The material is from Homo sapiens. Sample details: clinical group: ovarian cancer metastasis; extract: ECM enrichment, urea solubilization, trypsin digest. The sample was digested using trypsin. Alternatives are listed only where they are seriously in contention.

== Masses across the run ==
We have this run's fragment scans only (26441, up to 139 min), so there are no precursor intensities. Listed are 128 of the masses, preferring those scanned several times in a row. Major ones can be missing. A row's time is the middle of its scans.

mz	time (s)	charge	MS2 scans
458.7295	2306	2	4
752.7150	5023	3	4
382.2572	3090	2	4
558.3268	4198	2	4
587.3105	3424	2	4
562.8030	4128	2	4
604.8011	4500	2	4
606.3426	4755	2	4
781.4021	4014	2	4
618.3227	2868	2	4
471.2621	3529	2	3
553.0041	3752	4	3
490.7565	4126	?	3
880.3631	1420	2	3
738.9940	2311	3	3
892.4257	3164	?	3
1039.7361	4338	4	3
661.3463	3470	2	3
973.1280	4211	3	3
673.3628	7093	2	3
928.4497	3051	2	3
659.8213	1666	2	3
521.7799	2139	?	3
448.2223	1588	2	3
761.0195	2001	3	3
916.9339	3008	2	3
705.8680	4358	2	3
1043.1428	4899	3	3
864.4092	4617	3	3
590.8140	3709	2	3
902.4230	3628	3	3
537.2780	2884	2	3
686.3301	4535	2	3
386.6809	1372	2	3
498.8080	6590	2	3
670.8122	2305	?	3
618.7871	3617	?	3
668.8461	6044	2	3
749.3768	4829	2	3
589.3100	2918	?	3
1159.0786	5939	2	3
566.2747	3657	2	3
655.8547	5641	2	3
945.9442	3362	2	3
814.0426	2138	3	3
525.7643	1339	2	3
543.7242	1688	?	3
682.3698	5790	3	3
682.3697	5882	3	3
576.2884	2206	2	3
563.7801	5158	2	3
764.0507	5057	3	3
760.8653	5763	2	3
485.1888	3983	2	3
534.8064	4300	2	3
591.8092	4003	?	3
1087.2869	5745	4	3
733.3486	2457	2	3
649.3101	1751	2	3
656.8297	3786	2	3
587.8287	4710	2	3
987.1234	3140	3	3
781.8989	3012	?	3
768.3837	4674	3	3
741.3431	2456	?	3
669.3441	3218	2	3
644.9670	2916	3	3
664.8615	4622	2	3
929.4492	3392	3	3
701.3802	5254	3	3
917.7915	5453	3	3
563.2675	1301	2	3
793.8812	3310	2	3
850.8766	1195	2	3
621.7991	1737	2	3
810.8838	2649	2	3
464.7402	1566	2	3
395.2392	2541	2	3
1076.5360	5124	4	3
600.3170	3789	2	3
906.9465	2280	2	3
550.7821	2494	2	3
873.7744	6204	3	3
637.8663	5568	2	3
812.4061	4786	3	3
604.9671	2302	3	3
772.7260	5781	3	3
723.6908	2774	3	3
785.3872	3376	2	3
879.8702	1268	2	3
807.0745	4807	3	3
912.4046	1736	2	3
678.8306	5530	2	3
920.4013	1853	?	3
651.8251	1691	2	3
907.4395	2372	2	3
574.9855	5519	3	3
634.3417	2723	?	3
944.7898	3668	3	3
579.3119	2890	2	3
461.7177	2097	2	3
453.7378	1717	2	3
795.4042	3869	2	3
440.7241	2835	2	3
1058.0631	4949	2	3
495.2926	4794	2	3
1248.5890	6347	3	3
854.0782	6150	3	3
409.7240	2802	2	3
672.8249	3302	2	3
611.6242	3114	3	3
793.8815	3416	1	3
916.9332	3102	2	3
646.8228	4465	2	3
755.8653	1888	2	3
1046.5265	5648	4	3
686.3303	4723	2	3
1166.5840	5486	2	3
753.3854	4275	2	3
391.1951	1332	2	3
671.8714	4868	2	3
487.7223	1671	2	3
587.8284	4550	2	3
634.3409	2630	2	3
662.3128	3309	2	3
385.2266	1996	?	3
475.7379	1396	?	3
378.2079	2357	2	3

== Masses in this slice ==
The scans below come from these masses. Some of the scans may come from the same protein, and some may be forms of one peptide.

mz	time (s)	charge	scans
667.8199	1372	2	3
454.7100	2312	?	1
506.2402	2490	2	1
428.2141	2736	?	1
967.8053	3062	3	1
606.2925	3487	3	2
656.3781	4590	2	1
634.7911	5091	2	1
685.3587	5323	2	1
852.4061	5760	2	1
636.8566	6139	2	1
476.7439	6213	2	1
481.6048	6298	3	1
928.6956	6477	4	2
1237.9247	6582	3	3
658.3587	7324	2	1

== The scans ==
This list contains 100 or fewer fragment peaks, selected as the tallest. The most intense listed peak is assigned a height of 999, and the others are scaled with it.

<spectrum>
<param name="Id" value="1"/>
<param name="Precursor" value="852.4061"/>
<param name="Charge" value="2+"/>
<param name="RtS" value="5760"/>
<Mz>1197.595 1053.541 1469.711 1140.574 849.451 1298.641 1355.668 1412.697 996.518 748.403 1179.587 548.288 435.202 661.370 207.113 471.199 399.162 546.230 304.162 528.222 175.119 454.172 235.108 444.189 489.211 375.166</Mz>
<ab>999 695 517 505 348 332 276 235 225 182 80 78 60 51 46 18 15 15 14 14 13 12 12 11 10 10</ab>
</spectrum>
Assignments:
  1197.595 y(11)
  1053.541 y(9)
  1469.711 y(15)
  1140.574 y(10)
  849.451 y(7)
  1298.641 y(12)
  1355.668 y(13)
  1412.697 y(14)
  996.518 y(8)
  748.403 y(6)
  1179.587 y(11)-H2O
  548.288 y(4)
  435.202 y(3)
  661.370 y(5)
  207.113 a(2)
  546.230 b(7)-H2O
  304.162 y(2)
  175.119 y(1)
  235.108 b(2)
  489.211 b(6)-H2O
Peptide call: SFGGGTGSGFTSLLMER
Chance of being right: 0.99
From: Tubulin alpha-1A chain (TUBA1A, Q71U36) (or a close relative)

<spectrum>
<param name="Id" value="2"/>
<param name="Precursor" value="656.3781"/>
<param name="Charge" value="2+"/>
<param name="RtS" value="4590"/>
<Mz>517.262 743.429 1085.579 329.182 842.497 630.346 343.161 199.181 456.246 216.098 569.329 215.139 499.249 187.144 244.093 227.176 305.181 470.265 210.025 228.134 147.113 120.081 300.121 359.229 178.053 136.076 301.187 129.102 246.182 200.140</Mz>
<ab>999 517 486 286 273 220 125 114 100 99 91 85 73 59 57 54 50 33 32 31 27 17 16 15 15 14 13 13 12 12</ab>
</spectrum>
Assignments:
  517.262 y(5)
  743.429 y(7)
  1085.579 y(10)
  842.497 y(8)
  630.346 y(6)
  343.161 internal DQV
  199.181 a(2)
  456.246 internal IDQV
  216.098 internal DQ-CO
  569.329 b(5)
  499.249 y(5)-H2O
  244.093 internal DQ
  227.176 b(2)
  305.181 y(3)
  470.265 b(4)
  228.134 internal QV
  147.113 y(1)
  300.121 internal PDS
  129.102 y(1)-H2O
  200.140 y(2)-H2O
Peptide call: LIDQVLIPDSAK
Chance of being right: 0.99
From: Periostin (POSTN, Q15063)

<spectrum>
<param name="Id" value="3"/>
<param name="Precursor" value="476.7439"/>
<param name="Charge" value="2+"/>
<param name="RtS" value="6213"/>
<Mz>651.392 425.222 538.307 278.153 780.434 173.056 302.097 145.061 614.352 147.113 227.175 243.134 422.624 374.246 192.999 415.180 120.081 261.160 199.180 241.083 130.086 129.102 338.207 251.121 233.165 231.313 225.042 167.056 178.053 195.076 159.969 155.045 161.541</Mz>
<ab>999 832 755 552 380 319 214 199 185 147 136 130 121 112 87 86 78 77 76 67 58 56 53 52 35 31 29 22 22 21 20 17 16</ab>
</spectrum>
Assignments:
  651.392 y(5)
  425.222 y(3)
  538.307 y(4)
  278.153 y(2)
  780.434 y(6)
  173.056 b(1)
  302.097 b(2)
  145.061 a(1)
  147.113 y(1)
  227.175 internal LL
  243.134 internal EL
  374.246 internal LLF
  415.180 b(3)
  120.081 immonium F
  261.160 internal LF
  199.180 internal LL-CO
  130.086 y(1)-NH3
  129.102 y(1)-H2O
  233.165 internal LF-CO
Peptide call: [+43.0058]-EELLFMK
Chance of being right: 0.90
From: Keratin, type I cytoskeletal 18 (KRT18, P05783) (or a close relative)

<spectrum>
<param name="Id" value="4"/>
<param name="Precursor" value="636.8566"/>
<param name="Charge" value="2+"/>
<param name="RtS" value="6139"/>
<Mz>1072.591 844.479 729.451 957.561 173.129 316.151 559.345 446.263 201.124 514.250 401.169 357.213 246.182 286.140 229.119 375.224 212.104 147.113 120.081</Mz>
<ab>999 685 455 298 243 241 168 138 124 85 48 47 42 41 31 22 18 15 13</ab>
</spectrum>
Assignments:
  1072.591 y(10)
  844.479 y(8)
  729.451 y(7)
  957.561 y(9)
  173.129 a(2)
  316.151 b(3)
  559.345 y(5)
  446.263 y(4)
  201.124 b(2)
  401.169 internal DLDG
  357.213 y(3)-H2O
  246.182 y(2)
  286.140 internal LDG
  229.119 internal LD
  375.224 y(3)
  147.113 y(1)
Peptide call: SLDLDGIIAEVK
Chance of being right: 0.99
From: Keratin, type II cytoskeletal 7 (KRT7, P08729) (or a close relative)

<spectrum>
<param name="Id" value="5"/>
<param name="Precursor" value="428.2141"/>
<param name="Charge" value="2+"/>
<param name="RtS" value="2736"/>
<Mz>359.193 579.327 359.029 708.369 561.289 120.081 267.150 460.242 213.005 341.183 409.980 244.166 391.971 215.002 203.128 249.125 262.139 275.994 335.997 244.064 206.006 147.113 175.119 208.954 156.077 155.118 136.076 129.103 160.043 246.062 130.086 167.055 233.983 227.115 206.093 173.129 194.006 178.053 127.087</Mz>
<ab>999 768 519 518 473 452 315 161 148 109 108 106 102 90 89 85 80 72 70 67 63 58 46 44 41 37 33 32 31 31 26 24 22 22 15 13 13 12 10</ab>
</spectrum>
Assignments:
  359.193 y(3)
  561.289 y(5)
  120.081 immonium F
  267.150 a(2)
  460.242 y(4)
  341.183 y(3)-H2O
  249.125 internal FT
  262.139 y(2)
  147.113 y(1)
  129.103 y(1)-H2O
  130.086 y(1)-NH3
Peptide call: FFTTPDK
Chance of being right: 0.99
From: Fibroleukin (FGL2, Q14314)

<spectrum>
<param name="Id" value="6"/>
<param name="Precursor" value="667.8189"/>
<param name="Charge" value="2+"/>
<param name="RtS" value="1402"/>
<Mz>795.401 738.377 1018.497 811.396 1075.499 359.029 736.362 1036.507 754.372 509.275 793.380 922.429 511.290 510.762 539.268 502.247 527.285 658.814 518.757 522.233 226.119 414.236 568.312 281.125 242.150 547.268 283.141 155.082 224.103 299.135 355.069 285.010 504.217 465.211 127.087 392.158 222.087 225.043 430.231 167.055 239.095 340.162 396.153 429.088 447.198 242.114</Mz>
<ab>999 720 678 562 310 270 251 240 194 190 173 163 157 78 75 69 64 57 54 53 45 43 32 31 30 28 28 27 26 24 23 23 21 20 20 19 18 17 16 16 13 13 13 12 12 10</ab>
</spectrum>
Assignments:
  811.396 y(9)
  1036.507 y(11)
  754.372 y(8)
  922.429 y(10)-NH3
  527.285 y(5)
  658.814 prec-H2O^2
  518.757 y(11)^2
  281.125 b(4)-H2O
  242.150 y(2)-H2O
  547.268 y(12)^2
  283.141 internal GPQ
  155.082 b(2)
  224.103 b(3)-H2O
  299.135 b(4)
  127.087 a(2)
  430.231 y(4)
  340.162 internal GPQG
  242.114 b(3)
Peptide call: GPSGPQGP[+15.9949]GGPP[+15.9949]GP[+15.9949]K
Chance of being right: 0.35
Also possible: GPSGP[+15.9949]QGP[+15.9949]GGPP[+15.9949]GPK (0.15); GPSGP[+15.9949]QGP[+15.9949]GGPPGP[+15.9949]K (0.10); GPSGPQGP[+15.9949]GGP[+15.9949]P[+15.9949]GPK (0.05)
Positional isomers that this scan does not fully resolve.
From: Collagen alpha-1(I) chain (COL1A1, P02452), if the peptide is right

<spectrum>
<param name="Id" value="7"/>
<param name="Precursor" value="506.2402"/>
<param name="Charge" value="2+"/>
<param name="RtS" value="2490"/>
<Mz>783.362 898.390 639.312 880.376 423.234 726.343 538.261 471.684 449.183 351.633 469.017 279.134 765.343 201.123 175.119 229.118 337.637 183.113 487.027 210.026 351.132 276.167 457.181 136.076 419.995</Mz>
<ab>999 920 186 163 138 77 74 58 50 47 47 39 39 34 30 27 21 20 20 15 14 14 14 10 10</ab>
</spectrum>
Assignments:
  783.362 y(7)
  898.390 y(8)
  639.312 y(5)
  880.376 y(8)-H2O
  423.234 y(3)
  726.343 y(6)
  538.261 y(4)
  201.123 a(2)
  175.119 y(1)
  229.118 b(2)
  276.167 y(2)
Peptide call: LDGSTN[+0.9840]FTR
Chance of being right: 0.99
From: Fibroleukin (FGL2, Q14314)

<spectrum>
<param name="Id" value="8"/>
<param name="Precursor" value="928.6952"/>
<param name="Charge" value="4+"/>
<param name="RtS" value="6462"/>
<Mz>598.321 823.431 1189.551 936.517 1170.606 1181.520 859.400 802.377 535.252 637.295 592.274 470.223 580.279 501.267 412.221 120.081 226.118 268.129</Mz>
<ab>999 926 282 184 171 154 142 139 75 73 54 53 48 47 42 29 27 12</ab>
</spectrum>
Assignments:
  598.321 y(5)
  823.431 y(7)
  1189.551 b(14)
  936.517 y(8)
  535.252 internal P[+15.9949]P[+15.9949]GPPG
  637.295 b(8)-H2O
  580.279 b(7)-H2O
  501.267 y(4)
  412.221 y(7)^2
  120.081 immonium F
  226.118 internal PQ
  268.129 internal P[+15.9949]GP
Peptide call: TGDAGPVGP[+15.9949]P[+15.9949]GPPGP[+15.9949]P[+15.9949]GPPGPPSAGFDFSFLPQPPQEK
Chance of being right: 0.15
Also possible: TGDAGPVGP[+15.9949]PGPP[+15.9949]GP[+15.9949]P[+15.9949]GPPGPPSAGFDFSFLPQPPQEK (0.15)
Positional isomers that this scan does not fully resolve.
From: Collagen alpha-1(I) chain (COL1A1, P02452), if the peptide is right

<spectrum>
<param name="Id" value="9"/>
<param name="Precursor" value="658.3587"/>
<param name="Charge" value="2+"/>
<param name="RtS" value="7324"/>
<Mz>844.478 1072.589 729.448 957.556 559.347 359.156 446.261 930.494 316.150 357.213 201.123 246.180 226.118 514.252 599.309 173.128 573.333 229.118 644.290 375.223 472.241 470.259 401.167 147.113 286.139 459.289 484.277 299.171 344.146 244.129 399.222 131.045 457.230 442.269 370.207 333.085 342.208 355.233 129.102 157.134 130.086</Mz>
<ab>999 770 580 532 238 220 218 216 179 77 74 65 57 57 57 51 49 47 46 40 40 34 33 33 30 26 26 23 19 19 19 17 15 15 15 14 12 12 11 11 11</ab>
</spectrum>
Relative to scan 4, this peptide measures about 43.00 Da heavier. Recurring here: scan 4's y(2), y(3), y(4), y(5), y(7), y(8), y(9) and y(10). Shifted by that mass: scan 4's b(2) to 244.129, b(3) to 359.156.
Assignments:
  844.478 y(8)
  1072.589 y(10)
  729.448 y(7)
  957.556 y(9)
  559.347 y(5)
  359.156 b(3)
  446.261 y(4)
  357.213 y(3)-H2O
  201.123 internal LD-CO
  246.180 y(2)
  226.118 b(2)-H2O
  229.118 internal LD
  644.290 b(6)
  375.223 y(3)
  472.241 b(4)
  401.167 internal DLDG
  147.113 y(1)
  286.139 internal LDG
  344.146 internal DLD
  244.129 b(2)
  399.222 internal LDGI
  131.045 b(1)
  457.230 internal LDLD
  355.233 internal GIIA
  129.102 y(1)-H2O
  130.086 y(1)-NH3
Peptide call: [+43.0058]-SLDLDGIIAEVK
Chance of being right: 0.85
From: Keratin, type II cytoskeletal 7 (KRT7, P08729) (or a close relative)

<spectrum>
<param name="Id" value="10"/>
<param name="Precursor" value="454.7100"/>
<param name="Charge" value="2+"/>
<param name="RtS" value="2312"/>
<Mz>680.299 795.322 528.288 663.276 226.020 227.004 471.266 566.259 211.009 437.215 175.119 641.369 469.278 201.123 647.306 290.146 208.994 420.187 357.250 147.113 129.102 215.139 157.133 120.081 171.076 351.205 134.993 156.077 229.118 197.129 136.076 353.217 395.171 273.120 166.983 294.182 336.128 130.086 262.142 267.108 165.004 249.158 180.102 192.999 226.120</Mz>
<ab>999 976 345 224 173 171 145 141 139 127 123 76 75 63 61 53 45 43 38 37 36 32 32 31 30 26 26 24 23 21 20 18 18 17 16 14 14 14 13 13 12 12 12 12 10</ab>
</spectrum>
Assignments:
  680.299 y(5)
  795.322 y(6)
  663.276 y(5)-NH3
  566.259 y(4)
  437.215 y(3)
  175.119 y(1)
  201.123 a(2)
  290.146 y(2)
  420.187 y(3)-NH3
  120.081 immonium F
  229.118 b(2)
  273.120 y(2)-NH3
Peptide call: LDNEFDR
Chance of being right: 0.99
From: EMILIN-2 (EMILIN2, Q9BXX0)

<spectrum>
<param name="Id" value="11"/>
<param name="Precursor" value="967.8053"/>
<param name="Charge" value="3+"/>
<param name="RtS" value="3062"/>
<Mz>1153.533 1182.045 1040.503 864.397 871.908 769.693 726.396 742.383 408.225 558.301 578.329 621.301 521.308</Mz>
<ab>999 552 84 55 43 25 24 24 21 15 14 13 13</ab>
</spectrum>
Assignments:
  1153.533 y(26)^2
  1182.045 y(27)^2
  1040.503 y(12)
  742.383 y(8)
  408.225 b(5)-H2O
  558.301 y(6)
  578.329 b(7)-H2O
  521.308 b(6)-H2O
Peptide call: GLTGPIGP[+15.9949]P[+15.9949]GPAGAP[+15.9949]GDKGESGPSGP[+15.9949]AGPTGAR
Chance of being right: 0.10
Also possible: GLTGPIGPP[+15.9949]GP[+15.9949]AGAP[+15.9949]GDKGESGPSGP[+15.9949]AGPTGAR (0.10); GLTGPIGPP[+15.9949]GPAGAP[+15.9949]GDKGESGP[+15.9949]SGP[+15.9949]AGPTGAR (0.05)
Positional isomers that this scan does not fully resolve.
From: Collagen alpha-1(I) chain (COL1A1, P02452), if the peptide is right

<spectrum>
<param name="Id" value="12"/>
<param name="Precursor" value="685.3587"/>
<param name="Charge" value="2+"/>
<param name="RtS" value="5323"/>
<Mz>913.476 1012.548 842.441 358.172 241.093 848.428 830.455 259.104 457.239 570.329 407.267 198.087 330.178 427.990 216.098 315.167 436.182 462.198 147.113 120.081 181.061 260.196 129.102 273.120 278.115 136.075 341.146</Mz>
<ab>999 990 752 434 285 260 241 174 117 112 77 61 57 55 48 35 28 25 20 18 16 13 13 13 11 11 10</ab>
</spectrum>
Assignments:
  913.476 y(8)
  1012.548 y(9)
  842.441 y(7)
  358.172 b(3)
  241.093 b(2)-H2O
  259.104 b(2)
  457.239 b(4)
  570.329 y(4)
  407.267 y(3)
  198.087 internal TN-H2O
  330.178 a(3)
  216.098 internal TN
  436.182 internal GTNY
  147.113 y(1)
  120.081 immonium F
  260.196 y(2)
  129.102 y(1)-H2O
  273.120 internal GTN
  278.115 internal NY
  136.075 immonium Y
  341.146 b(3)-NH3
Peptide call: [+43.0058]-SQVVAGTNYFIK
Chance of being right: 0.90
From: Cystatin-B (CSTB, P04080)

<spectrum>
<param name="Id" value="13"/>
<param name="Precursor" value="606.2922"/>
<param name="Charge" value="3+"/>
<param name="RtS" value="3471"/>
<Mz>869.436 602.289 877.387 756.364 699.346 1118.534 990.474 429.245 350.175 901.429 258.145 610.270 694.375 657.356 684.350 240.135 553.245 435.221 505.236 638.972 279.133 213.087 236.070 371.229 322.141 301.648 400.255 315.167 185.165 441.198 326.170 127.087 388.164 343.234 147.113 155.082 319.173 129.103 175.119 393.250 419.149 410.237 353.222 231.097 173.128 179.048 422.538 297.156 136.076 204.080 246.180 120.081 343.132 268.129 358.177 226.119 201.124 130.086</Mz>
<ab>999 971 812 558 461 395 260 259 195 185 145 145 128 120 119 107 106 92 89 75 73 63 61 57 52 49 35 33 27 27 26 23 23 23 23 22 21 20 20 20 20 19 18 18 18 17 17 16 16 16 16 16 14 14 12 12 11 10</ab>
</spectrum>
Assignments:
  602.289 y(6)
  877.387 b(10)
  756.364 y(8)
  699.346 y(7)
  1118.534 b(13)
  990.474 b(11)
  350.175 y(7)^2
  610.270 b(7)
  240.135 a(3)
  553.245 b(6)
  505.236 y(5)
  301.648 y(6)^2
  127.087 a(2)
  155.082 b(2)
  319.173 y(3)
  175.119 y(1)
  268.129 b(3)
  226.119 internal AGP
Peptide call: GPP[+15.9949]GPMGPP[+15.9949]GLAGPPGESGR
Chance of being right: 0.65
From: Collagen alpha-1(I) chain (COL1A1, P02452), if the peptide is right

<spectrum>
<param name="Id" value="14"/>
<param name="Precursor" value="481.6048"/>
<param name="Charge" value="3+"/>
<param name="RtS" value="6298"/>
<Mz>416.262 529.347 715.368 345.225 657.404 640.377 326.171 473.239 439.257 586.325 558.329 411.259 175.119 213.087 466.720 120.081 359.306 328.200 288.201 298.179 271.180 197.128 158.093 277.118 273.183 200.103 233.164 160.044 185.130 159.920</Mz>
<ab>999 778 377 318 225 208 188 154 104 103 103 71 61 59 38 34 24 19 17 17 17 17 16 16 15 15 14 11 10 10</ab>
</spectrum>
Assignments:
  416.262 y(4)
  529.347 y(5)
  715.368 b(6)
  345.225 y(3)
  657.404 y(6)
  640.377 y(6)-NH3
  326.171 b(3)
  473.239 internal PDIF
  439.257 b(4)
  586.325 b(5)
  558.329 a(5)
  411.259 a(4)
  175.119 y(1)
  213.087 internal PD
  120.081 immonium F
  328.200 y(3)-NH3
  288.201 y(2)
  298.179 a(3)
  271.180 y(2)-NH3
  158.093 y(1)-NH3
  277.118 internal FE
  200.103 internal AQ
  185.130 internal IA
Peptide call: LPDIFEAQIAGLR
Chance of being right: 0.99
From: Keratin, type II cytoskeletal 7 (KRT7, P08729) (or a close relative)

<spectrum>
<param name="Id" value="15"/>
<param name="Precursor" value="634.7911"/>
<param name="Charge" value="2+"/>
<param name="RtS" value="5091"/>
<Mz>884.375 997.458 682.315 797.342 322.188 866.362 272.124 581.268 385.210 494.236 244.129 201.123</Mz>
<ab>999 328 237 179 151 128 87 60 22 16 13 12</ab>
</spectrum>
Assignments:
  884.375 y(8)
  997.458 y(9)
  682.315 y(6)
  797.342 y(7)
  322.188 y(2)
  866.362 y(8)-H2O
  272.124 b(2)
  581.268 y(5)
  385.210 b(3)
  494.236 y(4)
  244.129 a(2)
  201.123 internal IS
Peptide call: [+43.0058]-DIISDTSGDFR
Chance of being right: 0.85
From: Annexin A2 (ANXA2, P07355) (or a close relative)

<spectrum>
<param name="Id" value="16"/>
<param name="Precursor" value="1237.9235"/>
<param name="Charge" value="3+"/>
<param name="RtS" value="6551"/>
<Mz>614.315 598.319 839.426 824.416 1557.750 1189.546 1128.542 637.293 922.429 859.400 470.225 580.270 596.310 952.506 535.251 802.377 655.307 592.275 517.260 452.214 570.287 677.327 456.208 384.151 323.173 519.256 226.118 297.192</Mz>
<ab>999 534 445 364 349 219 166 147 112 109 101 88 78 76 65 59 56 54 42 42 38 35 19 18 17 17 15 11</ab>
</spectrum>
Assignments:
  614.315 y(5)
  839.426 y(7)
  1557.750 y(31)^2
  1189.546 b(14)
  1128.542 y(21)^2
  637.293 b(8)-H2O
  922.429 b(11)
  580.270 b(7)-H2O
  596.310 y(5)-H2O
  952.506 y(8)
  535.251 internal P[+15.9949]PGP[+15.9949]PG
  655.307 b(8)
  517.260 y(4)
  384.151 b(5)-H2O
  323.173 internal PQP
  519.256 internal PGP[+15.9949]PGP
  226.118 internal PQ
Peptide call: TGDAGPVGP[+15.9949]PGP[+15.9949]PGP[+15.9949]PGPPGPPSAGFDFSFLPQPP[+15.9949]QEK
Chance of being right: 0.15
Also possible: TGDAGPVGPP[+15.9949]GP[+15.9949]PGP[+15.9949]PGPPGPPSAGFDFSFLP[+15.9949]QPPQEK (0.05); TGDAGPVGP[+15.9949]PGPP[+15.9949]GP[+15.9949]PGPPGPPSAGFDFSFLP[+15.9949]QPPQEK (0.05); TGDAGPVGP[+15.9949]PGP[+15.9949]PGPP[+15.9949]GPPGPPSAGFDFSFLP[+15.9949]QPPQEK (0.05)
Positional isomers that this scan does not fully resolve.
From: Collagen alpha-1(I) chain (COL1A1, P02452), if the peptide is right

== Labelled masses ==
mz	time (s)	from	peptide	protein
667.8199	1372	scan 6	GPSGPQGP[+15.9949]GGPP[+15.9949]GP[+15.9949]K (only a guess)	COL1A1, if the peptide is right
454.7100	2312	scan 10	LDNEFDR	EMILIN2
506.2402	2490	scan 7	LDGSTN[+0.9840]FTR	FGL2
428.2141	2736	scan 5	FFTTPDK	FGL2
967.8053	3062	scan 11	GLTGPIGP[+15.9949]P[+15.9949]GPAGAP[+15.9949]GDKGESGPSGP[+15.9949]AGPTGAR (only a guess)	COL1A1, if the peptide is right
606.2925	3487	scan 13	GPP[+15.9949]GPMGPP[+15.9949]GLAGPPGESGR (uncertain)	COL1A1, if the peptide is right
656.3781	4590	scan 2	LIDQVLIPDSAK	POSTN
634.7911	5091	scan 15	[+43.0058]-DIISDTSGDFR	ANXA2 (or a close relative)
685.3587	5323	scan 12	[+43.0058]-SQVVAGTNYFIK	CSTB
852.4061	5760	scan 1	SFGGGTGSGFTSLLMER	TUBA1A (or a close relative)
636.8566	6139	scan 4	SLDLDGIIAEVK	KRT7 (or a close relative)
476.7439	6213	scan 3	[+43.0058]-EELLFMK	KRT18 (or a close relative)
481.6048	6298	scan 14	LPDIFEAQIAGLR	KRT7 (or a close relative)
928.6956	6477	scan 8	TGDAGPVGP[+15.9949]P[+15.9949]GPPGP[+15.9949]P[+15.9949]GPPGPPSAGFDFSFLPQPPQEK (only a guess)	COL1A1, if the peptide is right
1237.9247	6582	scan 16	TGDAGPVGP[+15.9949]PGP[+15.9949]PGP[+15.9949]PGPPGPPSAGFDFSFLPQPP[+15.9949]QEK (only a guess)	COL1A1, if the peptide is right
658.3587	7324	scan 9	[+43.0058]-SLDLDGIIAEVK	KRT7 (or a close relative)

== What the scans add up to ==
- Scans 4, 9 and 14: 2 peptides of Keratin, type II cytoskeletal 7 (KRT7, P08729). These scans cover residues 137-149 and 254-265 of its 469 residues.
- Scans 5 and 7: 2 peptides of Fibroleukin (FGL2, Q14314). These scans cover residues 258-266 and 355-361 of its 439 residues.